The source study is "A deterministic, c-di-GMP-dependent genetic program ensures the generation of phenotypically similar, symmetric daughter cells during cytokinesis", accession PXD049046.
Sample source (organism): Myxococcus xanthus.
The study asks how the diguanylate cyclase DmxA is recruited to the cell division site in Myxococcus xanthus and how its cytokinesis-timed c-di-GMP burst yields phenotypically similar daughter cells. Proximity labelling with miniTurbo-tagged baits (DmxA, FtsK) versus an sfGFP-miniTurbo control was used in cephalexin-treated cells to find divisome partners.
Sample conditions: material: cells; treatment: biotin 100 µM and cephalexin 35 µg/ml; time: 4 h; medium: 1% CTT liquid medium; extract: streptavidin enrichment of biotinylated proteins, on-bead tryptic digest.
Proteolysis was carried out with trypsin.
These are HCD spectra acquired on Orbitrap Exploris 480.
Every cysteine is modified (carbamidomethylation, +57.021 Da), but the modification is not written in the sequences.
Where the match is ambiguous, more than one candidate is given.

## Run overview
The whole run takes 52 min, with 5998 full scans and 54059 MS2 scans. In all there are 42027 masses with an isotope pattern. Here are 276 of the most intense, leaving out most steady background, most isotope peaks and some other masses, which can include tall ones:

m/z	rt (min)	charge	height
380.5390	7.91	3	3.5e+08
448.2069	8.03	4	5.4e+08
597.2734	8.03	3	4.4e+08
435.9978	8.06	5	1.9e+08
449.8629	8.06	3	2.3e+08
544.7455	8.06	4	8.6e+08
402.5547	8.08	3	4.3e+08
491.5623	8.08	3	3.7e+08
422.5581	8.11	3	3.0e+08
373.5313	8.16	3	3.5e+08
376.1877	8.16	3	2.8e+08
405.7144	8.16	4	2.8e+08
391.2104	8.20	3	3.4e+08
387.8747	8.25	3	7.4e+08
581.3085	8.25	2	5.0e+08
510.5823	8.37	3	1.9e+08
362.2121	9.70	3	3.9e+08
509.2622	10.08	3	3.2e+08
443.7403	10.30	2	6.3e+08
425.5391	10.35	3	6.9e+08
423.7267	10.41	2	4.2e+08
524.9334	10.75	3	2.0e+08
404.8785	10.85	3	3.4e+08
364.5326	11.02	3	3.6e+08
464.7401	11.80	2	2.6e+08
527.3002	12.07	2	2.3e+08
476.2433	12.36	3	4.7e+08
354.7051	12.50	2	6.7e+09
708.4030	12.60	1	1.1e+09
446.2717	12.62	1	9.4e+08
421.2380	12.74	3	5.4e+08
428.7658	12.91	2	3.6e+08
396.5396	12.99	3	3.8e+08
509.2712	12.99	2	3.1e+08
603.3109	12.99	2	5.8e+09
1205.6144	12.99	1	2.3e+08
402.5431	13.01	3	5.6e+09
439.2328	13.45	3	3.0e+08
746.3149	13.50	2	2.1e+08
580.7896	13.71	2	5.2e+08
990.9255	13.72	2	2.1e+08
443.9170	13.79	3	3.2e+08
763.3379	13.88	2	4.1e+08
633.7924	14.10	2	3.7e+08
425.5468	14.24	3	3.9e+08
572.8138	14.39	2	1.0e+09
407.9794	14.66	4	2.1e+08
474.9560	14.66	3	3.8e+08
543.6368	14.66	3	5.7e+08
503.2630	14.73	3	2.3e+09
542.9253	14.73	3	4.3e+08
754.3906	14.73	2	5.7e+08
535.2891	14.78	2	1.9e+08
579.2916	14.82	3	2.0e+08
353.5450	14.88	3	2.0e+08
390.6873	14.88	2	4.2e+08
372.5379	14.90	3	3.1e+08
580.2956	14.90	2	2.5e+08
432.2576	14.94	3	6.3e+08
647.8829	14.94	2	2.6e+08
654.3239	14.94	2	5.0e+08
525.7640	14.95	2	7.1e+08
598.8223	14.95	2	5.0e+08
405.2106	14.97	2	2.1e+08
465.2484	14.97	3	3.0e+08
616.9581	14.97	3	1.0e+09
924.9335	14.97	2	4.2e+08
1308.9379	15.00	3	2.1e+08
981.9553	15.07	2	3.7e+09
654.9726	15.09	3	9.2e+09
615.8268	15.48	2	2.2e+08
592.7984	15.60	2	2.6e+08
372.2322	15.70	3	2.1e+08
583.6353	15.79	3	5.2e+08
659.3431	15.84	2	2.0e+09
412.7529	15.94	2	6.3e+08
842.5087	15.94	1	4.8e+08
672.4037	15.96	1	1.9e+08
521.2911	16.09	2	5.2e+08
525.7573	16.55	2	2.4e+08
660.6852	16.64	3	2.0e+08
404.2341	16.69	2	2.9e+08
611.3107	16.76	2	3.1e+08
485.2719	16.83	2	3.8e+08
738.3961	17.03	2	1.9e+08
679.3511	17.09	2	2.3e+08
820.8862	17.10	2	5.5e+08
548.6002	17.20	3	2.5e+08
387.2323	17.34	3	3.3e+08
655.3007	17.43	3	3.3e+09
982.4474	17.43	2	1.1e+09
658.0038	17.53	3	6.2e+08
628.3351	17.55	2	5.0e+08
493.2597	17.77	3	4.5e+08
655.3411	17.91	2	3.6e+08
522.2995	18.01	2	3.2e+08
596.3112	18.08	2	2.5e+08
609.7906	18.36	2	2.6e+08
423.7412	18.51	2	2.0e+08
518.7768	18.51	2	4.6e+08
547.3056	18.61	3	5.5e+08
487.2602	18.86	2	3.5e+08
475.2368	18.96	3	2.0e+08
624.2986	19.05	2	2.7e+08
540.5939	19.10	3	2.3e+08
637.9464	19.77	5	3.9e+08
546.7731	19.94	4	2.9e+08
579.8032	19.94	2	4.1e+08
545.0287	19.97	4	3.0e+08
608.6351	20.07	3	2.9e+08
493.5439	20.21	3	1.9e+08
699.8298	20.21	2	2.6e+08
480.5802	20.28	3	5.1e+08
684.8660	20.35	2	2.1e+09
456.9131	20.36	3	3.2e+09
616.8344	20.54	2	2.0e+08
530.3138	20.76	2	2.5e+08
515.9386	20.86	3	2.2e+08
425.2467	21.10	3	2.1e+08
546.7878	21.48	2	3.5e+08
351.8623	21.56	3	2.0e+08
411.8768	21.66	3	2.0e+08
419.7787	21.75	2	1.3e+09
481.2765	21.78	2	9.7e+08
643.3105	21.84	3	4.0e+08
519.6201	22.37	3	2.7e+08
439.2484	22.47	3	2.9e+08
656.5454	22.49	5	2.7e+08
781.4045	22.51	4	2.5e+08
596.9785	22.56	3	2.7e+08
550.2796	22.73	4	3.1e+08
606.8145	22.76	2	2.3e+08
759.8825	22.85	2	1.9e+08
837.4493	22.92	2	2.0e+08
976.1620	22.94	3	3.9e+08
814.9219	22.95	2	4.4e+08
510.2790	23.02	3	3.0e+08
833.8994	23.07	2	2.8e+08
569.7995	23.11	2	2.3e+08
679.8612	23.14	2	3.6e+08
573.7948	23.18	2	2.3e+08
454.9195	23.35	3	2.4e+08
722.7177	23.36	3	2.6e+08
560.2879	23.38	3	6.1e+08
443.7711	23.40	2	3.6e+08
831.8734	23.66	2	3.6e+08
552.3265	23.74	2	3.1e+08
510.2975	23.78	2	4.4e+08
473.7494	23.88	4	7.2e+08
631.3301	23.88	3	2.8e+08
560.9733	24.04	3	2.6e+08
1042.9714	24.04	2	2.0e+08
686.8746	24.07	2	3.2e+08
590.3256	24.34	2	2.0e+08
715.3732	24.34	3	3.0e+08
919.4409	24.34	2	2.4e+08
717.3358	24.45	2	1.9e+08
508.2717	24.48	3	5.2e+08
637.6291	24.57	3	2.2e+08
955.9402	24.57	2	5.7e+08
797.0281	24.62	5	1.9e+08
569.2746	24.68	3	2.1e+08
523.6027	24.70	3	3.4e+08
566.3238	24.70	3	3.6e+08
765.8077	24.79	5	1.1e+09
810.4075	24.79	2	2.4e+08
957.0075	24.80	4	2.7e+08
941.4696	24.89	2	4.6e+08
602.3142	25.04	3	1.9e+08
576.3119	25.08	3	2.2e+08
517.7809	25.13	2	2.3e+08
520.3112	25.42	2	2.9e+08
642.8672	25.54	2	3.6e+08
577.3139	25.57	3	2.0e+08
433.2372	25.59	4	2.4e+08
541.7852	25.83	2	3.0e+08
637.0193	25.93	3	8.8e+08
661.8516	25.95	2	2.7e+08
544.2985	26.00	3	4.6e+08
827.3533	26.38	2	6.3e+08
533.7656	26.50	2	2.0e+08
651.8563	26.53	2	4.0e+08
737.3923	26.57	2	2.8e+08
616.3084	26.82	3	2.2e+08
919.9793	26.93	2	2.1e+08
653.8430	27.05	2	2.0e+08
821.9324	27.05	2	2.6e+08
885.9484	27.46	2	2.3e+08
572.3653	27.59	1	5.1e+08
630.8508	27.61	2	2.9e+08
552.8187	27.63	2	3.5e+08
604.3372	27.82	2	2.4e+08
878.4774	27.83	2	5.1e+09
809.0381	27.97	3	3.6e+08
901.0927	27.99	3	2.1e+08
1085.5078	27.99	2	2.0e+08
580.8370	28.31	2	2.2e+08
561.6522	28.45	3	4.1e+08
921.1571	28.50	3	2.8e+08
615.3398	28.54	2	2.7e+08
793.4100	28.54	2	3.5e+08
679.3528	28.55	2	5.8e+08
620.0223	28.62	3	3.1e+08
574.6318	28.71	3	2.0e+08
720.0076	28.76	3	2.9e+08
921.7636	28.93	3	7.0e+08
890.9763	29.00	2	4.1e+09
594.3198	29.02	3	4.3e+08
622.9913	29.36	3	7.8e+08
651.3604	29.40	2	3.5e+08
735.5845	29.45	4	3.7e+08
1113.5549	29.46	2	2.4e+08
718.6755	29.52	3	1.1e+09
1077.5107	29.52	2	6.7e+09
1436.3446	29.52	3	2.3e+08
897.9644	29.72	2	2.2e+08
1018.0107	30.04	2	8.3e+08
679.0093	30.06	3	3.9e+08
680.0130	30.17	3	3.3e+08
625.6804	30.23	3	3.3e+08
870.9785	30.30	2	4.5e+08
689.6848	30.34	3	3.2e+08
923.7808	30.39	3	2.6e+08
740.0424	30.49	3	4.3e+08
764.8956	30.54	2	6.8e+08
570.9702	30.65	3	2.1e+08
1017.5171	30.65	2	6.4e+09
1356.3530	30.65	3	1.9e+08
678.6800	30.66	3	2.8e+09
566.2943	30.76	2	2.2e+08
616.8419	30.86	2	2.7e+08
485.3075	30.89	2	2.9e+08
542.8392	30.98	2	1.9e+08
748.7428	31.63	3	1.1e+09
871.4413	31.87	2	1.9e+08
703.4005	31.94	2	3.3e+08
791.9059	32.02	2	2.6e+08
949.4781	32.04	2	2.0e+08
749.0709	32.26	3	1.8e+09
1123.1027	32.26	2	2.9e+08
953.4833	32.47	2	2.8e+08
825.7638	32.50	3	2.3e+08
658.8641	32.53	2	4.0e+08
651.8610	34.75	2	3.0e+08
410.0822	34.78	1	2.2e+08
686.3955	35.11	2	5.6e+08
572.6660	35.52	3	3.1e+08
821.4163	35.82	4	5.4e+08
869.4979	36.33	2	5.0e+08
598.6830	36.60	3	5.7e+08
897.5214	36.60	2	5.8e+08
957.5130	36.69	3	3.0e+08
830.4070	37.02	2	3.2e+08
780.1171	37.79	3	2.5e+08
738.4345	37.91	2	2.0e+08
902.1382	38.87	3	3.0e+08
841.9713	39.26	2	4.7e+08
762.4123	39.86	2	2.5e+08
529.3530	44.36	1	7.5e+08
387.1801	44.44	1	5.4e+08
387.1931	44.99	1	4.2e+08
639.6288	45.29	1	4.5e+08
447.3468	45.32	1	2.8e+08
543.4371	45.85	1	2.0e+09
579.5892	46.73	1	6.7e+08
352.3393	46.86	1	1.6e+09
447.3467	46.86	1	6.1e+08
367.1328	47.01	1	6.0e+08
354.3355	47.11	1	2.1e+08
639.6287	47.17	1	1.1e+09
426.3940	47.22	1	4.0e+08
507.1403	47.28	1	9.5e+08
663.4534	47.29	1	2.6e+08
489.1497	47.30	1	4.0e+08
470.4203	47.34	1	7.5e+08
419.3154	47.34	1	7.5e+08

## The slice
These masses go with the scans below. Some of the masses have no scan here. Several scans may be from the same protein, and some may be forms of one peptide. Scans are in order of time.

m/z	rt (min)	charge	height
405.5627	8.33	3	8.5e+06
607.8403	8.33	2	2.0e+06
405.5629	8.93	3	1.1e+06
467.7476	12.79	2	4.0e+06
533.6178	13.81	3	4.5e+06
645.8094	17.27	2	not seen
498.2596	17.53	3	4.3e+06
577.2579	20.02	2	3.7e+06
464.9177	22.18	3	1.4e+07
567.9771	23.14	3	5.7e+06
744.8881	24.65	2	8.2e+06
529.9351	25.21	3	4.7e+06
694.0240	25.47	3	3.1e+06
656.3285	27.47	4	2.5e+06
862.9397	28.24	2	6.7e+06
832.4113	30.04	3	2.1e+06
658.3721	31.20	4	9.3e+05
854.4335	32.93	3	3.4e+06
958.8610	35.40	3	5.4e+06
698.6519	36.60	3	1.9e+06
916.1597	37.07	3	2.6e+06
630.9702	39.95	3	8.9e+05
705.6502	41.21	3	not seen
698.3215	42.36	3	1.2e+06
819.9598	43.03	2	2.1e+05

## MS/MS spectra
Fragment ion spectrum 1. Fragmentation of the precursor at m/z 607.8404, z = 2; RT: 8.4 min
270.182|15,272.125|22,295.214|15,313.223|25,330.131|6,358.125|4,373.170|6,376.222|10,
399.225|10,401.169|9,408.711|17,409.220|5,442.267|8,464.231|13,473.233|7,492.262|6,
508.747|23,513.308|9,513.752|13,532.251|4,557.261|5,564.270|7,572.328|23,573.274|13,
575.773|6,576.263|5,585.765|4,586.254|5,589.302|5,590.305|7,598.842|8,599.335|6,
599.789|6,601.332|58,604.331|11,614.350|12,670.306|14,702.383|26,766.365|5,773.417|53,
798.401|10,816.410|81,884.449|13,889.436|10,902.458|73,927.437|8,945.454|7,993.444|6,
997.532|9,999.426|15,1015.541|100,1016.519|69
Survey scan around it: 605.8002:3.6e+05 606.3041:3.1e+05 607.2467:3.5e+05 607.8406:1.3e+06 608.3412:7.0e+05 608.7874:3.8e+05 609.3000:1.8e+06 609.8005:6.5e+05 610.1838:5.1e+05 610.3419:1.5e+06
Peak identities: b3-H2O = 295.214, b3 = 313.223, y4 = 376.222, b4 = 442.267, b5 = 513.308, y11++ = 572.328, parent-H2O++ = 598.842, parent-NH3++ = 599.335, y6 = 601.332, b6 = 614.350, y7 = 702.383, y8 = 773.417, y9-H2O = 884.449, y9 = 902.458, b10 = 997.532, y10 = 1015.541
Candidate sequences:
  AKLEATPQGTAK: high, 99%
Protein: FHA domain/tetratricopeptide repeat protein (MXAN_2520, Q1D9D4)

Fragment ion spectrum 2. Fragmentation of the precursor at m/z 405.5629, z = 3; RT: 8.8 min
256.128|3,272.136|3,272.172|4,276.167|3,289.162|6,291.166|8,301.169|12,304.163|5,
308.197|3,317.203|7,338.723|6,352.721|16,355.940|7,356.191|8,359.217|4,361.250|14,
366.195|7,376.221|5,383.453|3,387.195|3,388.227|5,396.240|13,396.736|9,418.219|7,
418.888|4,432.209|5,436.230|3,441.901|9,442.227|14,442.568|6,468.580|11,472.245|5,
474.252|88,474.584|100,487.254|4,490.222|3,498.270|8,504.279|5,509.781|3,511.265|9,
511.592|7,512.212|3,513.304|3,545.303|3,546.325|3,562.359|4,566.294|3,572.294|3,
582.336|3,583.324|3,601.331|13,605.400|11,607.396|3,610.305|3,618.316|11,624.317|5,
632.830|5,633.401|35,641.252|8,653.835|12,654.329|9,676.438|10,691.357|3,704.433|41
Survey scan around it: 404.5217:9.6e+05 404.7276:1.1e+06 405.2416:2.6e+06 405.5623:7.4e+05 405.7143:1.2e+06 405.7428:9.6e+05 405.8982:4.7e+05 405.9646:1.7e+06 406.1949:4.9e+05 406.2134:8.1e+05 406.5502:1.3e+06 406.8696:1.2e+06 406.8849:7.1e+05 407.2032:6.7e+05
Same neutral mass as scan 1, at another charge and at about the same time. Shared peaks include that scan's b5, y4 and y6.
Peak identities: y6++ = 301.169, y4 = 376.221, y5-NH3 = 487.254, y5 = 504.279, b5 = 513.304, y6-H2O = 583.324, y6 = 601.331
Candidate sequences:
  AKLEATPQGTAK: fairly high, 90%
Protein: FHA domain/tetratricopeptide repeat protein (MXAN_2520, Q1D9D4)

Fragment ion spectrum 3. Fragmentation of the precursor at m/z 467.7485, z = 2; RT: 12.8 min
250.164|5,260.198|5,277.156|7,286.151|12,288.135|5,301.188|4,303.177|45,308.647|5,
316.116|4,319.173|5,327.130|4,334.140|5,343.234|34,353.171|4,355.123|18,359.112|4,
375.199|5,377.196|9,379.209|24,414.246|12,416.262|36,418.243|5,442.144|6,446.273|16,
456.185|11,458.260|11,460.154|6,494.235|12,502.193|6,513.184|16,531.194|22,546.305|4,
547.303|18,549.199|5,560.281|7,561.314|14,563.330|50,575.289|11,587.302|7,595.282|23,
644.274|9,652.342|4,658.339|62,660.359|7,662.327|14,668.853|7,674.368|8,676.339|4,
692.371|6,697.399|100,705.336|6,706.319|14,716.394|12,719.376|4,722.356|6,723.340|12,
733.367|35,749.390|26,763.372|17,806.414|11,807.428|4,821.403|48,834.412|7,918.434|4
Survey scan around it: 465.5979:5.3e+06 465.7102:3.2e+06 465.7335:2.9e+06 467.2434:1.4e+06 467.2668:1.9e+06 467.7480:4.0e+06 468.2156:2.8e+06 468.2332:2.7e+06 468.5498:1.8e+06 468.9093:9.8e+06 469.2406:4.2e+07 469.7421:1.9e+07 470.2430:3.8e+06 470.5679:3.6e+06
Peak identities: b2 = 277.156, y3 = 343.234, y4 = 458.260, y5 = 587.302, y6 = 658.339, y7 = 821.403
Candidate sequences:
  IYAEDPVK: high, 99%
Protein: Biotin carboxylase (mxan5595, Q1A7N2)

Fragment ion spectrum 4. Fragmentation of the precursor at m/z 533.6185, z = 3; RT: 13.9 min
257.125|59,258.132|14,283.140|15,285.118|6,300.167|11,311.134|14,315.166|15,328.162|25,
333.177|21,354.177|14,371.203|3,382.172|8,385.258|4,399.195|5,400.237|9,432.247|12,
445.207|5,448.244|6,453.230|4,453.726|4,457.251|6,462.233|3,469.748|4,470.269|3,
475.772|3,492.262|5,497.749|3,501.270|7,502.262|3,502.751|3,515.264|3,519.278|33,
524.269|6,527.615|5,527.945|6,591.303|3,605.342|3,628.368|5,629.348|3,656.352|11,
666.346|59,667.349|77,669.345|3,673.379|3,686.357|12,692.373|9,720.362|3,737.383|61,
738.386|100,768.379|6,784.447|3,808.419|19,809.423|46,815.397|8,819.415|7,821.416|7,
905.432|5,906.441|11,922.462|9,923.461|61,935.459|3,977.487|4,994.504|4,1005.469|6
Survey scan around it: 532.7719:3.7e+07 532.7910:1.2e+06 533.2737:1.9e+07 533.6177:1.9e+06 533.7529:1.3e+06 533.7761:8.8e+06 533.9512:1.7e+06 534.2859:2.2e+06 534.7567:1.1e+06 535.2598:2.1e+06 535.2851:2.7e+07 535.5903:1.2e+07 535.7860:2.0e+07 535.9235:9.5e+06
Peak identities: y6++ = 315.166, y8-H2O++ = 399.195, y4 = 400.237, b7-H2O++ = 448.244, b7++ = 457.251, b4 = 470.269, y5 = 501.270, parent-H2O+++ = 527.615, parent-NH3+++ = 527.945, b10-H2O++ = 591.303, y6 = 629.348, b5 = 656.352, y7-NH3 = 669.345, y7 = 686.357, b6 = 784.447, y8 = 815.397
Candidate sequences:
  RLEAWKEGQTPGAR: fairly high, 90%
Protein: Deoxyribose-phosphate aldolase (deoC, A0A7Y4IIG1)
Likely interfering peptide: AANAAFSVEGK [z=2] - b3 = 257.125, b4 = 328.162, y3 = 333.177, y4 = 432.247, y5 = 519.278, y6 = 666.346, y7 = 737.383, y8 = 808.419, y9 = 922.462

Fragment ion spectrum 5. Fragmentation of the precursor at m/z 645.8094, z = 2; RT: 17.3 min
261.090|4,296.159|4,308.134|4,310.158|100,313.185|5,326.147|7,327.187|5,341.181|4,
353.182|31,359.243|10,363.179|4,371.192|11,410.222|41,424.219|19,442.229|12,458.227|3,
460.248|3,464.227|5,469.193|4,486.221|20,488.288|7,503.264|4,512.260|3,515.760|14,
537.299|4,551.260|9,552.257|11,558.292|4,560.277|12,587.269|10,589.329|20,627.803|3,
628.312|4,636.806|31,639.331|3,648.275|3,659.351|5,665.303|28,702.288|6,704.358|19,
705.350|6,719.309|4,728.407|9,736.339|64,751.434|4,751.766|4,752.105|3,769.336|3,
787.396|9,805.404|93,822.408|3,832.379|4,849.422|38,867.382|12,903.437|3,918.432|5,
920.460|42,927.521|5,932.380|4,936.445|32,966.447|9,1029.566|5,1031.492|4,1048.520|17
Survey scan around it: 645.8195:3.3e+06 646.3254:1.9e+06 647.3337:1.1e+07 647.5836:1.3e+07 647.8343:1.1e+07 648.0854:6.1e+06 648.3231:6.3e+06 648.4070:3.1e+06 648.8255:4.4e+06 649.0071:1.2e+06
Peak identities: a1 = 327.187, y3 = 359.243, a2 = 458.227, b2-NH3 = 469.193, b2 = 486.221, y4 = 488.288, b3 = 587.269, y5 = 589.329, parent-H2O++ = 636.806, b4 = 702.288, y6 = 704.358, y7-H2O = 787.396, y7 = 805.404, y8-H2O = 918.432, b6 = 932.380, y8 = 936.445
Candidate sequences:
  K(+226.08)MTDTELAR: fairly high, 90%
Protein: Encapsulin nanocompartment cargo protein EncC (encC, Q1D3Y8)

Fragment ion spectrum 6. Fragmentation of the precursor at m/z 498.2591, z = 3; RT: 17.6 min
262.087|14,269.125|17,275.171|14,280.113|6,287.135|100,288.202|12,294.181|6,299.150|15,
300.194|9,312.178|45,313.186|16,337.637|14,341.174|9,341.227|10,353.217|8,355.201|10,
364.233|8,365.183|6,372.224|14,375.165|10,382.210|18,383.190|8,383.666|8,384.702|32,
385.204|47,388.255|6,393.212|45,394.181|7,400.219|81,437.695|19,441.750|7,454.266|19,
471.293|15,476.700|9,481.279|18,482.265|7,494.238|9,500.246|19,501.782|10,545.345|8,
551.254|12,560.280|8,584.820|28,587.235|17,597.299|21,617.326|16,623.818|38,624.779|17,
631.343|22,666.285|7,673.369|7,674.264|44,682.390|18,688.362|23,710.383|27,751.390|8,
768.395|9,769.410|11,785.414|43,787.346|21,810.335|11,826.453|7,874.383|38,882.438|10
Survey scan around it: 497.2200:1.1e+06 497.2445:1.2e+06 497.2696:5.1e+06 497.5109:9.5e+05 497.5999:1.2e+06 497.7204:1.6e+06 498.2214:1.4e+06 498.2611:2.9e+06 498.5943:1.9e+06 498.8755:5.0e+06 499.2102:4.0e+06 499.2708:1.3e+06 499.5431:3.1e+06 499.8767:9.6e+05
Peak identities: y2 = 288.202, y3-NH3 = 400.219, y8++ = 501.782, y4 = 545.345, y10++ = 623.818
Candidate sequences:
  FVDESEQIKELR: fairly high, 90%
Protein: FHA domain/tetratricopeptide repeat protein (MXAN_2520, Q1D9D4)
Likely interfering peptide: VRDEPIPAEELAR [z=3] - b4 = 500.246, b5 = 597.299, y5 = 617.326, y6 = 688.362, b6 = 710.383, y7 = 785.414

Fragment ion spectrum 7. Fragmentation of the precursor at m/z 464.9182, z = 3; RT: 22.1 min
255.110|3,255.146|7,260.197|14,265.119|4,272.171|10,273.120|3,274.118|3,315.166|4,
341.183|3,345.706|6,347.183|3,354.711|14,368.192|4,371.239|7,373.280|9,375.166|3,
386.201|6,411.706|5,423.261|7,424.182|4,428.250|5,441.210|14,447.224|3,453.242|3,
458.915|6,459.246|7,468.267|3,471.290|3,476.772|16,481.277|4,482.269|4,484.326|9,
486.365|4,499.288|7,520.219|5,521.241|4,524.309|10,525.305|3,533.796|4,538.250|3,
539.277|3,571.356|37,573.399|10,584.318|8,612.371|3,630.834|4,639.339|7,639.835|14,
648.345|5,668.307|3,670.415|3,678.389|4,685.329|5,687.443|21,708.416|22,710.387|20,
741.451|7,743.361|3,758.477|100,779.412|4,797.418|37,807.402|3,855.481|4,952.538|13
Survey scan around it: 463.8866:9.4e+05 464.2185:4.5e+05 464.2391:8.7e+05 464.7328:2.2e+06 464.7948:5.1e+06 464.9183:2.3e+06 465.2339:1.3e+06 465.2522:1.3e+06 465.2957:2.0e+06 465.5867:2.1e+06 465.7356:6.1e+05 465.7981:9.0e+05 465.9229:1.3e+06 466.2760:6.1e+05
Peak identities: y2-NH3 = 255.146, y2 = 272.171, y6-H2O++ = 345.706, y6++ = 354.711, y3 = 371.239, b4-NH3 = 424.182, y7++ = 428.250, b4 = 441.210, parent-H2O+++ = 458.915, parent-NH3+++ = 459.246, y8++ = 476.772, y4 = 484.326, b5-NH3 = 521.241, y9++ = 533.796, y5 = 571.356, y10++ = 584.318, y11-H2O++ = 639.339, y11-NH3++ = 639.835, y11++ = 648.345, b6-NH3 = 668.307, b6 = 685.329, y6 = 708.416, y7 = 855.481, y8 = 952.538
Candidate sequences:
  PQTNPFHSLVPR: high, 99%
Protein: Encapsulin nanocompartment cargo protein EncC (encC, Q1D3Y8)

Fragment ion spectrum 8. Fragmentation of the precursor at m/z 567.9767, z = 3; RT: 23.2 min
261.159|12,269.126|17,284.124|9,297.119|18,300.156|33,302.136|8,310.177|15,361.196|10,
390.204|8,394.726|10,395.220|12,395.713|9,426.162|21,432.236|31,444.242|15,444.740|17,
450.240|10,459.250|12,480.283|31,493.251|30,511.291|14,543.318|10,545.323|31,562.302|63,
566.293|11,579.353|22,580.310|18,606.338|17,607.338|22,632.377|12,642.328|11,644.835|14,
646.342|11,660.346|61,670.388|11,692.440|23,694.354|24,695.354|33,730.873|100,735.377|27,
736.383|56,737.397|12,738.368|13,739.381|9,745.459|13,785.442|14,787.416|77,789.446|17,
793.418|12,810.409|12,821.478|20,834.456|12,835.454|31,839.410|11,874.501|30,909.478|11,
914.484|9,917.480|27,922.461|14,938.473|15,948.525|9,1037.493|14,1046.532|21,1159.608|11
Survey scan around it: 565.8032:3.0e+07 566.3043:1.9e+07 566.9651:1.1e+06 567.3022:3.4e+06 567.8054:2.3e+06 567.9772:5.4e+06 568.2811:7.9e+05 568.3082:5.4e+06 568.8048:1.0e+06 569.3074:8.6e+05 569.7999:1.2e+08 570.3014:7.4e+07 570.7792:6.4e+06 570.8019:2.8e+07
Peak identities: internal ATE-H2O = 284.124, internal DIA = 300.156, internal ATE = 302.136, y2 = 361.196, y6++ = 394.726, y3 = 432.236, y7-H2O++ = 450.240, y7++ = 459.250, b5 = 543.318, y4 = 545.323, parent-NH3+++ = 562.302, y9++ = 580.310, y5-H2O = 642.328, y10++ = 644.835, y5 = 660.346, y11++ = 695.354, y12++ = 730.873, b7 = 785.442, y13++ = 787.416, b8 = 914.484, y7 = 917.480, y8 = 1046.532, y9 = 1159.608
Candidate sequences:
  KLATELEEKDIAWR: high, 99%
Protein: FHA domain/tetratricopeptide repeat protein (MXAN_2520, Q1D9D4)

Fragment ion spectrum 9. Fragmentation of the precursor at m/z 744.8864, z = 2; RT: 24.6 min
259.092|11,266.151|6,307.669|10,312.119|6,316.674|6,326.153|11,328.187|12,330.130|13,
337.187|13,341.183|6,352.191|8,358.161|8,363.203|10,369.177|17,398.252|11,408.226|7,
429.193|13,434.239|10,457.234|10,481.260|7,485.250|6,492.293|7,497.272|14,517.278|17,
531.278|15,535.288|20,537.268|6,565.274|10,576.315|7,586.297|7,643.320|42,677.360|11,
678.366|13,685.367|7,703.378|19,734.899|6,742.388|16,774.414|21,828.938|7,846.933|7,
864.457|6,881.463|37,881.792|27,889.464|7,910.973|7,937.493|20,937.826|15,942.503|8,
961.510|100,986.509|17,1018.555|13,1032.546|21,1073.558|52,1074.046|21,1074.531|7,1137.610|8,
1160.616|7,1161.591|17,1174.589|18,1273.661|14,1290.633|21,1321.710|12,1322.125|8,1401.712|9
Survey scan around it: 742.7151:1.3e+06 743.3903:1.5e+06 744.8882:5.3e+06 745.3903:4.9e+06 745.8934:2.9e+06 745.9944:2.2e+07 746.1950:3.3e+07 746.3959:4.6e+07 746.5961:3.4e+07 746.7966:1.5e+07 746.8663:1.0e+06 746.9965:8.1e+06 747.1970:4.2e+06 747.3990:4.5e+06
Peak identities: internal EEA-H2O = 312.119, b3 = 328.187, internal EEA = 330.130, internal VEE = 358.161, b4 = 457.234, y9++ = 481.260, y5 = 565.274, y8 = 864.457, y9 = 961.510, y10 = 1032.546, y11 = 1161.591, y12 = 1290.633
Candidate sequences:
  VVEEAPSVLFADGR: high, 99%
Protein: Biotin carboxylase (mxan5595, Q1A7N2)

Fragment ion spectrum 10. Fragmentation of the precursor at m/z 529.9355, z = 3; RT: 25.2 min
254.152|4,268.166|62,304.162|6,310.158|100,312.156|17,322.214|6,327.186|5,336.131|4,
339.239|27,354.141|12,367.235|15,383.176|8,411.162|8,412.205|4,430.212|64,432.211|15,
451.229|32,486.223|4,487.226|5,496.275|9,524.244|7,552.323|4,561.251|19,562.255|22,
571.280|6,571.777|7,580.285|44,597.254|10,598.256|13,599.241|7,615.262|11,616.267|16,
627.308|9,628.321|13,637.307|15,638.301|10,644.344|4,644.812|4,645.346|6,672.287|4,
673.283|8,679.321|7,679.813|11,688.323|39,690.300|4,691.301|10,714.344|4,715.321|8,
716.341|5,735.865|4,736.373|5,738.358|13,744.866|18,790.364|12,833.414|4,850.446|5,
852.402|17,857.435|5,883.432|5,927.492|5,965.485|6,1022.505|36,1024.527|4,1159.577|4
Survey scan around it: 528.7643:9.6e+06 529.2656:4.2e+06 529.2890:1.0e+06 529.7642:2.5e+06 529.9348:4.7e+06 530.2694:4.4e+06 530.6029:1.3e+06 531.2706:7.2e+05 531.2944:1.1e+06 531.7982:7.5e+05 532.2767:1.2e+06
Peak identities: y2 = 304.162, internal SEH-H2O = 336.131, internal SEH = 354.141, internal SEHG = 411.162, y3 = 451.229, y9-H2O++ = 571.280, y9-NH3++ = 571.777, y9++ = 580.285, y4 = 637.307, y10++ = 644.812, y11-H2O++ = 679.321, y11-NH3++ = 679.813, y11++ = 688.323, y12-H2O++ = 735.865, y12-H2O++ iso1 = 736.373, y5 = 738.358, y12++ = 744.866, b8-NH3 = 833.414, b8 = 850.446, y6 = 852.402, y7 = 965.485, y8 = 1022.505, y9 = 1159.577
Candidate sequences:
  VISEHGLNTWFER: high, 99%
Protein: UDP-N-acetylglucosamine 2-epimerase (MXAN_1101, Q1DDB2)

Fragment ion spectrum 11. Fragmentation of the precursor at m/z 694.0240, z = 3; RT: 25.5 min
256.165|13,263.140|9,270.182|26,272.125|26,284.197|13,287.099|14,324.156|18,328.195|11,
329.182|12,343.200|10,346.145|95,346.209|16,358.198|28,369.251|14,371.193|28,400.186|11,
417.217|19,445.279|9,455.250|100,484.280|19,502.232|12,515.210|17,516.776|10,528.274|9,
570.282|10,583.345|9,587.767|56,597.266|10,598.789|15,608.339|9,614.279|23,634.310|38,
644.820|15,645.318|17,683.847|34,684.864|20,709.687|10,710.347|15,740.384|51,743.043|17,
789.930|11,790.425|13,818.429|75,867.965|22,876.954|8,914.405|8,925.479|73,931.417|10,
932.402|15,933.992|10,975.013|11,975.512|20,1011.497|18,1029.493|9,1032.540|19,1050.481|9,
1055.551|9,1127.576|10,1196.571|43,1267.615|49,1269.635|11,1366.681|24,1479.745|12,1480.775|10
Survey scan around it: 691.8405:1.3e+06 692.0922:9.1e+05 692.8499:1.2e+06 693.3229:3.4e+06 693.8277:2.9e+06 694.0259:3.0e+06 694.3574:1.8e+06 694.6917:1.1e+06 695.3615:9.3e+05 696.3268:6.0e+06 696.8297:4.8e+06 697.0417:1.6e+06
Peak identities: internal VGV = 256.165, internal YV = 263.140, internal GVL = 270.182, internal DVG = 272.125, internal LVA = 284.197, y3-NH3 = 329.182, b3 = 346.145, y3 = 346.209, internal VGVL = 369.251, internal VDVG = 371.193, y4 = 445.279, b5 = 502.232, y9++ = 570.282, y10++ = 598.789, y5 = 608.339, y11++ = 634.310, y12++ = 683.847, y13++ = 740.384, y14++ = 789.930, y14++ iso1 = 790.425, y15++ = 818.429, y16++ = 867.965, y17++ = 925.479, y18++ = 975.013, y18++ iso1 = 975.512, y8 = 1011.497, y10 = 1196.571, y11 = 1267.615, y12 = 1366.681, y13 = 1479.745
Candidate sequences:
  MVDVGVLVAGQCDKYVQAK: high, 99%
Protein: Non-haem dioxygenase N-terminal domain-containing protein (MXAN_7307, Q1CW03)

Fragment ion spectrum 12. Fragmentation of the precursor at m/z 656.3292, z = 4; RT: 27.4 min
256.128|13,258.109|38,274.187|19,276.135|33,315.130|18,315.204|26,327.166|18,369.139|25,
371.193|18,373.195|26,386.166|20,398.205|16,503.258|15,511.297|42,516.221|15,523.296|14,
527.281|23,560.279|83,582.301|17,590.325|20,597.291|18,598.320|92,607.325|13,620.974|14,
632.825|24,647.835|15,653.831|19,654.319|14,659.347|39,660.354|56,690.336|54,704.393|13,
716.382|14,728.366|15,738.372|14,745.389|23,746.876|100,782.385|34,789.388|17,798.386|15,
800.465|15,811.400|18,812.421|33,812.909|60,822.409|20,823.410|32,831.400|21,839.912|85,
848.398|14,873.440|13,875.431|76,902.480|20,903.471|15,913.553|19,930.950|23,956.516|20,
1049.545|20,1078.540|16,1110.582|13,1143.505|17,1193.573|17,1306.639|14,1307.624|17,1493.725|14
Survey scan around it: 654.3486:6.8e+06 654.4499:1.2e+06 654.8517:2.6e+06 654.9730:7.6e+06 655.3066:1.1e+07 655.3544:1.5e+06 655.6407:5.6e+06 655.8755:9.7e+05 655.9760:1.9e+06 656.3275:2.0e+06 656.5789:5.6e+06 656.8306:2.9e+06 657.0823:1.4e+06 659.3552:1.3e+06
Peak identities: internal DAA = 258.109, internal FQ = 276.135, internal QDA = 315.130, y3 = 315.204, internal AGEL = 371.193, internal QDAA = 386.166, y5 = 523.296, b5 = 527.281, y15+++ = 560.279, y10++ = 582.301, b6 = 598.320, y11++ = 632.825, y6 = 660.354, y12++ = 690.336, b7-NH3 = 728.366, y13-NH3++ = 738.372, b7 = 745.389, y13++ = 746.876, y7 = 789.388, y14++ = 811.400, y15-NH3++ = 831.400, y15++ = 839.912, b8 = 873.440, y16++ = 875.431, y8 = 902.480, y17-NH3++ = 930.950, y9 = 1049.545
Candidate sequences:
  IVQDAAFQAGELDTNFLEHHAKPA: high, 99%
Protein: Biotin carboxylase (mxan5595, Q1A7N2)

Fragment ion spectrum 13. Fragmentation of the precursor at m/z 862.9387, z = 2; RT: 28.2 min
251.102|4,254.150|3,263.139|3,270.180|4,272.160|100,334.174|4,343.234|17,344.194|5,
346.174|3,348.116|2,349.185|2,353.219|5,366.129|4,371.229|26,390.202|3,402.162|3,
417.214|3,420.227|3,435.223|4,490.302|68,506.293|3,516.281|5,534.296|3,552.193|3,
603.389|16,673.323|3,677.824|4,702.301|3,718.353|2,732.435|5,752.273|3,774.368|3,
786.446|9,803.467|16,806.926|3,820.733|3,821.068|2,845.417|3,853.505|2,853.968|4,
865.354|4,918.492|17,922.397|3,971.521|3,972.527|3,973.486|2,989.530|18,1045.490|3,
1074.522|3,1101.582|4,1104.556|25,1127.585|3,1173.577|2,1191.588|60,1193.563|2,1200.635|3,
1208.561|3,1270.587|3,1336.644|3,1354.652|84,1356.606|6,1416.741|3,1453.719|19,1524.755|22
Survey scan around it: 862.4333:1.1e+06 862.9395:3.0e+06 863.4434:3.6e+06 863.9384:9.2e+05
Peak identities: internal YS = 251.102, b3-H2O = 254.150, internal VY = 263.139, internal VAV = 270.180, b3 = 272.160, internal AVY = 334.174, a4 = 343.234, internal PFV = 344.194, internal YSD-H2O = 348.116, b4-H2O = 353.219, internal YSD = 366.129, b4 = 371.229, y4 = 490.302, b5-H2O = 516.281, b5 = 534.296, y5 = 603.389, y12++ = 677.824, y6 = 732.435, y7-NH3 = 786.446, y7 = 803.467, y8 = 918.492, y9-H2O = 971.521, y9-H2O iso1 = 972.527, y9 = 989.530, y10 = 1104.556, y11-H2O = 1173.577, y11 = 1191.588, y12-H2O = 1336.644, y12 = 1354.652, y13 = 1453.719, y14 = 1524.755
Candidate sequences:
  TVAVYSDADAELPFVK: high, 99%
Protein: Biotin carboxylase (mxan5595, Q1A7N2)

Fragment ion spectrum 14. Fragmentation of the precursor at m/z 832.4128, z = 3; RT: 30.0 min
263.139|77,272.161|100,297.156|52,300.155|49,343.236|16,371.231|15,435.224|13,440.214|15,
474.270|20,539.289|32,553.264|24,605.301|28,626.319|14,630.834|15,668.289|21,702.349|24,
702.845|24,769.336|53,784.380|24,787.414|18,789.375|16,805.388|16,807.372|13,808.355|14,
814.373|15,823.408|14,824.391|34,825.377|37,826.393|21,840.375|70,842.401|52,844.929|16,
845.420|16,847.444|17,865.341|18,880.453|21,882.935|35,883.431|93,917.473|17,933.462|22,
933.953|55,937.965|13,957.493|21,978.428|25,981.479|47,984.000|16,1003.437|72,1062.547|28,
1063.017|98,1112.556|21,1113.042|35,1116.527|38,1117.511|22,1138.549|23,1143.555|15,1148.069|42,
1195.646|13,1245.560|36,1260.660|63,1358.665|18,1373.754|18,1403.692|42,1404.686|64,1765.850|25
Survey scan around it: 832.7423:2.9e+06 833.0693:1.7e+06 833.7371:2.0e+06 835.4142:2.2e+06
Against scan 13, this peptide measures about 770.35 Da heavier. Recurring here: that scan's b3 and b4. Shifted by that mass, divided by the ion's charge: that scan's y4 to 1260.660 (y11 here), y5 to 1373.754 (y12 here), y12++ to 1063.017 (y19++ here).
Peak identities: b3 = 272.161, internal EAV = 300.155, a4 = 343.236, b4 = 371.231, y4 = 474.270, y11++ = 630.834, y14++ = 787.414, y7 = 789.375, y15++ = 844.929, b16-NH3++ = 845.420, y16++ = 880.453, y8 = 917.473, y17++ = 937.965, y18++ = 981.479, y19++ = 1063.017, y20++ = 1112.556, y21++ = 1148.069, y11 = 1260.660, y12 = 1373.754
Candidate sequences:
  TVAVYSDADAELPFVKEADEAVR: high, 99%
Protein: Biotin carboxylase (mxan5595, Q1A7N2)

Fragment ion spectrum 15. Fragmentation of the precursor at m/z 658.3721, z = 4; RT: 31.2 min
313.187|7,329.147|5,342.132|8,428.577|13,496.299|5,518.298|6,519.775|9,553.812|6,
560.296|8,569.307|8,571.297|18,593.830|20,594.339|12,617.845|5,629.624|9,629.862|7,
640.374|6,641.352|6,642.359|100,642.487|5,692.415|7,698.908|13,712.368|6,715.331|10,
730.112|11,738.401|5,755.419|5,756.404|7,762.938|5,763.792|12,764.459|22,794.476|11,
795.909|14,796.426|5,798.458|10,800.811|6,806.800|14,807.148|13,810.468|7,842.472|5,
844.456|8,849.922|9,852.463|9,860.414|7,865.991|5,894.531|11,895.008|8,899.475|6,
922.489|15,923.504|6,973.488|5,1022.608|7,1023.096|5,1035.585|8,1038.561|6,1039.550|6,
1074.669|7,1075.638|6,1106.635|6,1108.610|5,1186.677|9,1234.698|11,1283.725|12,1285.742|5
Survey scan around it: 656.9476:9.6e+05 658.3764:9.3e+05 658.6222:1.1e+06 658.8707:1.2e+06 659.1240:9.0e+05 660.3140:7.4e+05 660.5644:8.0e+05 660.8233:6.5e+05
Peak identities: internal IAQ = 313.187, b3 = 342.132, y11+++ = 428.577, b9++ = 518.298, b10++ = 553.812, y10++ = 593.830, b11++ = 617.845, y22++++ = 629.624, y17+++ = 640.374, y11++ = 642.359, y18+++ = 692.415, y12++ = 698.908, b6 = 712.368, y19+++ = 730.112, y13++ = 762.938, y20+++ = 763.792, y14++ = 798.458, y21+++ = 806.800, y7-H2O = 844.456, b8 = 922.489, b9 = 1035.585, b10 = 1106.635, y10 = 1186.677, b11 = 1234.698, y11 = 1283.725
Candidate sequences:
  DPETIRPLIAQLPPLNRPAYEVK: high, 99%
Protein: FHA domain/tetratricopeptide repeat protein (MXAN_2520, Q1D9D4)

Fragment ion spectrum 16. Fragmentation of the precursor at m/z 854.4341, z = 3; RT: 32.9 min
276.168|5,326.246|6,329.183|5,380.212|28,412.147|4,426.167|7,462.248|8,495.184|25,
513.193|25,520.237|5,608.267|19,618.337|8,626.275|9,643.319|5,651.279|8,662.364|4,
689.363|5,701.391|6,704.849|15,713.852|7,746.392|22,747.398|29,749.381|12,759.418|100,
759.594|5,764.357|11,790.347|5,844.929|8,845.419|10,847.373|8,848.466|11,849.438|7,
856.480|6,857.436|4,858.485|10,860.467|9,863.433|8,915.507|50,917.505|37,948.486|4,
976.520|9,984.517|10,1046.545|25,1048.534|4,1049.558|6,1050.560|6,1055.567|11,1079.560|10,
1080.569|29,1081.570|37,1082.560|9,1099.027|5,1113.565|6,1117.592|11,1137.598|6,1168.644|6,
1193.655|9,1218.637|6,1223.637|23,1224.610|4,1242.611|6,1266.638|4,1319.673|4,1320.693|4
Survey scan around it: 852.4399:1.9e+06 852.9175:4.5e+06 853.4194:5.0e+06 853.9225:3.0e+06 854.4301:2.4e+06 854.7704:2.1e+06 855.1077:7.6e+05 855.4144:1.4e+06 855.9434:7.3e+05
Peak identities: b3 = 326.246, y6++ = 380.212, y5 = 662.364, y6 = 759.418, b9 = 856.480, y7 = 858.485, y8 = 915.507, b10 = 984.517, y9 = 1046.545, b11 = 1113.565, y10 = 1117.592, y11 = 1218.637, y23++ = 1224.610, b12 = 1242.611, y12 = 1319.673
Candidate sequences:
  LVLTDSGGLQEETTAMGVPCLTLR: high, 99%
Protein: UDP-N-acetylglucosamine 2-epimerase (MXAN_1101, Q1DDB2)

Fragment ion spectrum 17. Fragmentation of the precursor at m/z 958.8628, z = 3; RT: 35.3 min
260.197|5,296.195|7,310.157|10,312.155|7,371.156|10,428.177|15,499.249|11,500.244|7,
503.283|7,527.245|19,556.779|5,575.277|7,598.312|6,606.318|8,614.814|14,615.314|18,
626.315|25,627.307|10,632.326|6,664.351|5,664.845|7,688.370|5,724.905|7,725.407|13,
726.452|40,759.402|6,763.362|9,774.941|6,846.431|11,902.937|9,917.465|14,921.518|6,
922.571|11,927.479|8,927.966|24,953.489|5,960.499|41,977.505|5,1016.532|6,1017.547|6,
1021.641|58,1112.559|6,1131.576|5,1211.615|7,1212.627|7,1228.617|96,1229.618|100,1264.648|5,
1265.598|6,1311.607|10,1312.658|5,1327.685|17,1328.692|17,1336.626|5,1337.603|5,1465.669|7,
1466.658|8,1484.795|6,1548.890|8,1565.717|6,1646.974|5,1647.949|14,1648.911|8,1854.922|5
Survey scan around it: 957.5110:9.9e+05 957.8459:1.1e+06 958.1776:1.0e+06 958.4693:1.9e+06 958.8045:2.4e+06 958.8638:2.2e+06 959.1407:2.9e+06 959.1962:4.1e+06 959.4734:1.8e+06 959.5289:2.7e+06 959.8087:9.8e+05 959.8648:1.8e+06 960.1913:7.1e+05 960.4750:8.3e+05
Peak identities: internal VPV = 296.195, internal VPD = 312.155, internal PGSE = 371.156, internal PGSEG = 428.177, internal PGSEGV = 527.245, y5 = 575.277, y12++ = 614.814, y12++ iso1 = 615.314, y13++ = 664.351, y6 = 688.370, b16++ = 724.905, b8 = 726.452, y7 = 759.402, y8 = 846.431, y9 = 917.465, b20-NH3++ = 921.518, b10 = 922.571, y19++ = 927.479, y10 = 1016.532, y21-H2O++ = 1017.547, b11 = 1021.641, y11 = 1131.576, y12 = 1228.617, y12 iso1 = 1229.618, y13 = 1327.685, y13 iso1 = 1328.692, b18 = 1646.974
Candidate sequences:
  KLVSAAGVPVVPGSEGVVPDVASALAEAER: fairly high, 90%
Protein: Biotin carboxylase (mxan5595, Q1A7N2)

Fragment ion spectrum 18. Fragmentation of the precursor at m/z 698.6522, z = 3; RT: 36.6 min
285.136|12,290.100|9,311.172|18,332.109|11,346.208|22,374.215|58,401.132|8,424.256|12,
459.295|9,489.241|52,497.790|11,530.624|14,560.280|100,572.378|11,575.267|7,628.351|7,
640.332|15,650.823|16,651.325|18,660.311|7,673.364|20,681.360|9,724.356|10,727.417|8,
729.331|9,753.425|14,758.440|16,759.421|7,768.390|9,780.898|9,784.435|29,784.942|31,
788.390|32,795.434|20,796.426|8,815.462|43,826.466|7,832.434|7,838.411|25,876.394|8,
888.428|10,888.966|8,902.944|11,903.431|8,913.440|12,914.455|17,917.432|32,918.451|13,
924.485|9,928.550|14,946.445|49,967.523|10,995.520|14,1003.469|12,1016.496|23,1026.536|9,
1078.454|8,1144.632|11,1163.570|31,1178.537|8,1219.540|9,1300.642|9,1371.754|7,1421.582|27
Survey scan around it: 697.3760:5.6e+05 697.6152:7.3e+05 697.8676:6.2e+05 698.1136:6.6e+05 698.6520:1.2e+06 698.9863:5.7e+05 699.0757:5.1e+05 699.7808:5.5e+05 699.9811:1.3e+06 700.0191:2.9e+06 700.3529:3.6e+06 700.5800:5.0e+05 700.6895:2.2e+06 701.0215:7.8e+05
Peak identities: internal FH = 285.136, b3 = 290.100, internal DSE = 332.109, y3 = 374.215, b4-H2O = 401.132, y4 = 489.241, y5 = 560.280, y11++ = 650.823, y11++ iso1 = 651.325, y6 = 673.364, y12++ = 724.356, y13++ = 780.898, y7 = 788.390, y14++ = 838.411, y15++ = 902.944, y8 = 917.432, y16++ = 946.445, y9 = 1016.496, b9 = 1078.454, y10 = 1163.570, y11 = 1300.642, b12 = 1421.582
Candidate sequences:
  SDSEDLFHFVEDIAN(+0.98)QAR: high, 98%
Protein: Deoxyribose-phosphate aldolase (deoC, A0A7Y4IIG1)

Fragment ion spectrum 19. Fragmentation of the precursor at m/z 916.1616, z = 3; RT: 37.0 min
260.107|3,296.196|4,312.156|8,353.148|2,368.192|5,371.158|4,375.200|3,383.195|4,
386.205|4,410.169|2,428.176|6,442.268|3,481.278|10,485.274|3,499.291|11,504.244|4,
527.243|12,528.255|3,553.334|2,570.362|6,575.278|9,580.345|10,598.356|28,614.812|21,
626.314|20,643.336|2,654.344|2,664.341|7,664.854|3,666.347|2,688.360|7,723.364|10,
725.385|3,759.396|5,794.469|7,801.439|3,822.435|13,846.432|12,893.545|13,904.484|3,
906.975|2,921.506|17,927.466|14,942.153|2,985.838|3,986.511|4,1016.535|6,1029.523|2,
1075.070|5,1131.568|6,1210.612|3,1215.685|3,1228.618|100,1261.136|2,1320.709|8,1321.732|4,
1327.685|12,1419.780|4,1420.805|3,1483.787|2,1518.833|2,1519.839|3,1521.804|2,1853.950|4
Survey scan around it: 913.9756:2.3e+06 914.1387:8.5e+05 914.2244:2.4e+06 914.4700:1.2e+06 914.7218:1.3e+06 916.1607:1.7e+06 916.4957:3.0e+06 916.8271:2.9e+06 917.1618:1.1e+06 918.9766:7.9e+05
Relative to scan 17, the neutral mass is about 128.10 Da lighter. The peaks in common include that scan's y8, y10, y11, y12, y12++, y13, y13++ and y19++. Shifted by that mass: that scan's b8 to 598.356 (b7 here), b10 to 794.469 (b9 here), b11 to 893.545 (b10 here).
Peak identities: internal VPV = 296.196, internal VPD = 312.156, internal PGSE = 371.158, y3 = 375.200, internal PDVA = 383.195, internal PGSEG = 428.176, b5 = 442.268, b6-H2O = 481.278, b6 = 499.291, y4 = 504.244, internal PGSEGV = 527.243, a7 = 570.362, y5 = 575.278, b7-H2O = 580.345, b7 = 598.356, y12++ = 614.812, y13++ = 664.341, y6 = 688.360, y7 = 759.396, b9 = 794.469, y8 = 846.432, b10 = 893.545, y19++ = 927.466, y10 = 1016.535, y22++ = 1075.070, y11 = 1131.568, y12-H2O = 1210.612, y12 = 1228.618, b15 = 1320.709, y13 = 1327.685, b16 = 1419.780, y15 = 1483.787, b17 = 1518.833, b17 iso1 = 1519.839, y19 = 1853.950
Candidate sequences:
  LVSAAGVPVVPGSEGVVPDVASALAEAER: high, 99%
Protein: Biotin carboxylase (mxan5595, Q1A7N2)

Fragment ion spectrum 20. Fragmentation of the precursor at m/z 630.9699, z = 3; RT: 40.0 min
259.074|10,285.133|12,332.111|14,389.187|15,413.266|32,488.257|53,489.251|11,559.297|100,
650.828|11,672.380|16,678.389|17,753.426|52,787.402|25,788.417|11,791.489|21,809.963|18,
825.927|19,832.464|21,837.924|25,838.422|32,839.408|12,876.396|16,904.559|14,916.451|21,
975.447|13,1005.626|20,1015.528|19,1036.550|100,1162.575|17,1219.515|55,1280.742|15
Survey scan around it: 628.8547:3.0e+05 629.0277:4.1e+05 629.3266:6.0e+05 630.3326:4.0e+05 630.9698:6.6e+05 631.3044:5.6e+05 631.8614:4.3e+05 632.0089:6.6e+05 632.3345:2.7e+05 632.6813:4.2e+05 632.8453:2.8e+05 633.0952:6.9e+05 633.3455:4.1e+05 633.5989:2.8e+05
Peak identities: internal FH = 285.133, b3 = 332.111, y4 = 488.257, y5 = 559.297, y6 = 672.380, y7 = 787.402, y14++ = 837.924, y14++ iso1 = 838.422, b7 = 876.396, y8 = 916.451, b8 = 975.447, y9 = 1015.528, y10 = 1162.575, b10 = 1219.515
Candidate sequences:
  SEDLFHFVEDIANQAR: high, 99%
Protein: Deoxyribose-phosphate aldolase (deoC, A0A7Y4IIG1)

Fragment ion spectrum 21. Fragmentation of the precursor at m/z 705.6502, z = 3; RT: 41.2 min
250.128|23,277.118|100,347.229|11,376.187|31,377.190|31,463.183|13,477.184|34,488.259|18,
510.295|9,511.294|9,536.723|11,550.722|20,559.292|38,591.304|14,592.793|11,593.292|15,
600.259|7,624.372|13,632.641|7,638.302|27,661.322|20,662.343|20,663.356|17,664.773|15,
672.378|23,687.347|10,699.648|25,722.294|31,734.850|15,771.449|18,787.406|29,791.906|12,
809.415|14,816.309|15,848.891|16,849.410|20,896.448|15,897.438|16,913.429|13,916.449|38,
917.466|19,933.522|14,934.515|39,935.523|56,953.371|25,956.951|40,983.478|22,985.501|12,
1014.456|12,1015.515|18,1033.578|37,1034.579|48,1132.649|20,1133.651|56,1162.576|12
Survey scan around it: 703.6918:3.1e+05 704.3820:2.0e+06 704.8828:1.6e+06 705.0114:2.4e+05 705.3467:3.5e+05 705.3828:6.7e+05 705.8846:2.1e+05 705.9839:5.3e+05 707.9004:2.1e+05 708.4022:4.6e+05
Compared with scan 18, this peptide measures about 20.99 Da heavier. Shifted by that mass, divided by the ion's charge: that scan's y14++ to 848.891, y15++ to 913.429, y16++ to 956.951.
Peak identities: internal FVE = 376.187, b8++ = 477.184, y4 = 488.259, b9++ = 550.722, y5 = 559.292, b10++ = 600.259, y16+++ = 638.302, b11++ = 664.773, y6 = 672.378, parent-H2O+++ = 699.648, b12++ = 722.294, y7 = 787.406, b7 = 816.309, y14++ = 848.891, y15++ = 913.429, y8 = 916.449, b8 = 953.371, y16++ = 956.951, y17++ = 1014.456, y9 = 1015.515, y10 = 1162.576
Candidate sequences:
  SDSEDLFHFVEDIANQAR with a sodium ion in place of a proton (+21.982 Da) (unlocalised): fairly high, 90%
Protein: Deoxyribose-phosphate aldolase (deoC, A0A7Y4IIG1)

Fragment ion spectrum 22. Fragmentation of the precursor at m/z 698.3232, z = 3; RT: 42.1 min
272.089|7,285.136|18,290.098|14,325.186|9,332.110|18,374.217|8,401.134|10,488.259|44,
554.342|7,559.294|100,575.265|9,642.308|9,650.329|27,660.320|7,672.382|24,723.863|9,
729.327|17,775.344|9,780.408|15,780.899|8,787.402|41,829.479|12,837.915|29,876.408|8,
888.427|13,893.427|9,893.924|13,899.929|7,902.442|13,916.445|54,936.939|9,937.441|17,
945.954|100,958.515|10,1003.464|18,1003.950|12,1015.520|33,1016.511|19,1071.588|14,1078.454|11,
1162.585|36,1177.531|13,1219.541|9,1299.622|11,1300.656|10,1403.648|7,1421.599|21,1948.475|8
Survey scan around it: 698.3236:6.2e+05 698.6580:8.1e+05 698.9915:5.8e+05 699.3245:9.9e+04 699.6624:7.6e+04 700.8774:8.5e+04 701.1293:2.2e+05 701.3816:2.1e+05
Against scan 18, the neutral mass is about 0.99 Da lighter. Recurring here: that scan's b3, b9, b12 and y3. Shifted by that mass: that scan's y4 to 488.259, y5 to 559.294, y6 to 672.382, y7 to 787.402, y8 to 916.445.
Peak identities: b3-H2O = 272.089, internal FH = 285.136, b3 = 290.098, internal DSE = 332.110, y3 = 374.217, b4-H2O = 401.134, y4 = 488.259, y5 = 559.294, y11++ = 650.329, y6 = 672.382, y12++ = 723.863, y13++ = 780.408, y7 = 787.402, y14++ = 837.915, y15-H2O++ = 893.427, y15-NH3++ = 893.924, y15++ = 902.442, y8 = 916.445, y16-H2O++ = 936.939, y16-NH3++ = 937.441, y16++ = 945.954, y17++ = 1003.464, y9 = 1015.520, b9 = 1078.454, y10 = 1162.585, b10 = 1177.531, y11 = 1299.622, b12 = 1421.599
Candidate sequences:
  SDSEDLFHFVEDIANQAR: high, 99%
Protein: Deoxyribose-phosphate aldolase (deoC, A0A7Y4IIG1)

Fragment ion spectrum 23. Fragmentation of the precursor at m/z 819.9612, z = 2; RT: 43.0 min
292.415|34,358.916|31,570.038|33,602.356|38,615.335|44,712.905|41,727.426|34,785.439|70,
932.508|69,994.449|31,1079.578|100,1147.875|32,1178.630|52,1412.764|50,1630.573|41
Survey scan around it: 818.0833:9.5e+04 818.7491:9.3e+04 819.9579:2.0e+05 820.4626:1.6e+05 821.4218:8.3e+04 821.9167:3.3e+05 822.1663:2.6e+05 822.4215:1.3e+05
Peak identities: y5 = 615.335, y7 = 785.439, y8 = 932.508, y9 = 1079.578
Candidate sequences:
  LISFVFFGLPEIEK: fairly high, 90%
Protein: AAA family ATPase (BHS09_28845, A0AAE6G498)

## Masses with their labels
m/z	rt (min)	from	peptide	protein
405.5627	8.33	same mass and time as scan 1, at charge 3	AKLEATPQGTAK	FHA domain/tetratricopeptide repeat protein (Q1D9D4)
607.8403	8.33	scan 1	AKLEATPQGTAK	FHA domain/tetratricopeptide repeat protein (Q1D9D4)
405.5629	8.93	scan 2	AKLEATPQGTAK	FHA domain/tetratricopeptide repeat protein (Q1D9D4)
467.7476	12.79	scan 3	IYAEDPVK	Biotin carboxylase (Q1A7N2)
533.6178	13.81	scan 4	RLEAWKEGQTPGAR	deoC
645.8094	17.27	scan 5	K(+226.08)MTDTELAR	encC
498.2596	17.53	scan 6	FVDESEQIKELR	FHA domain/tetratricopeptide repeat protein (Q1D9D4)
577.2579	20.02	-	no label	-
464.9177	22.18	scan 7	PQTNPFHSLVPR	encC
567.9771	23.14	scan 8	KLATELEEKDIAWR	FHA domain/tetratricopeptide repeat protein (Q1D9D4)
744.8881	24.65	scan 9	VVEEAPSVLFADGR	Biotin carboxylase (Q1A7N2)
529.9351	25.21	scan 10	VISEHGLNTWFER	UDP-N-acetylglucosamine 2-epimerase (Q1DDB2)
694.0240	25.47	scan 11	MVDVGVLVAGQCDKYVQAK	Non-haem dioxygenase N-terminal domain-containing protein (Q1CW03)
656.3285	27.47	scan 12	IVQDAAFQAGELDTNFLEHHAKPA	Biotin carboxylase (Q1A7N2)
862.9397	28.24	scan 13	TVAVYSDADAELPFVK	Biotin carboxylase (Q1A7N2)
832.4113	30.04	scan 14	TVAVYSDADAELPFVKEADEAVR	Biotin carboxylase (Q1A7N2)
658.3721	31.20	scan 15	DPETIRPLIAQLPPLNRPAYEVK	FHA domain/tetratricopeptide repeat protein (Q1D9D4)
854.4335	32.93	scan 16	LVLTDSGGLQEETTAMGVPCLTLR	UDP-N-acetylglucosamine 2-epimerase (Q1DDB2)
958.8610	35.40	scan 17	KLVSAAGVPVVPGSEGVVPDVASALAEAER	Biotin carboxylase (Q1A7N2)
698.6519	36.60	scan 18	SDSEDLFHFVEDIAN(+0.98)QAR	deoC
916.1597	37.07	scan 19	LVSAAGVPVVPGSEGVVPDVASALAEAER	Biotin carboxylase (Q1A7N2)
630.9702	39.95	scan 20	SEDLFHFVEDIANQAR	deoC
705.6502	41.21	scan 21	SDSEDLFHFVEDIANQAR with a sodium ion in place of a proton (+21.982 Da) (unlocalised)	deoC
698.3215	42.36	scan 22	SDSEDLFHFVEDIANQAR	deoC
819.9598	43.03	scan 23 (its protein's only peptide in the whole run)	LISFVFFGLPEIEK	AAA family ATPase (A0AAE6G498) (rests on one peptide)

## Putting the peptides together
- Scans 1, 2, 6, 8 and 15: 4 peptides of FHA domain/tetratricopeptide repeat protein (MXAN_2520, Q1D9D4). These scans cover residues 198-209, 408-419, 426-439 and 451-473 of its 704 residues.
- Scans 3, 9, 12, 13, 14, 17 and 19: 7 peptides of Biotin carboxylase (mxan5595, Q1A7N2). These scans cover residues 50-72, 143-172, 260-273, 364-371 and 449-472 of its 472 residues.
- Scans 4, 18, 20, 21 and 22: 3 peptides of Deoxyribose-phosphate aldolase (deoC, A0A7Y4IIG1). These scans cover residues 2-19 and 21-34 of its 273 residues.
- Scans 5 and 7: 2 peptides of Encapsulin nanocompartment cargo protein EncC (encC, Q1D3Y8). These scans cover residues 2-22 of its 130 residues.
- Scans 10 and 16: 2 peptides of UDP-N-acetylglucosamine 2-epimerase (MXAN_1101, Q1DDB2). These scans cover residues 244-256 and 280-303 of its 376 residues.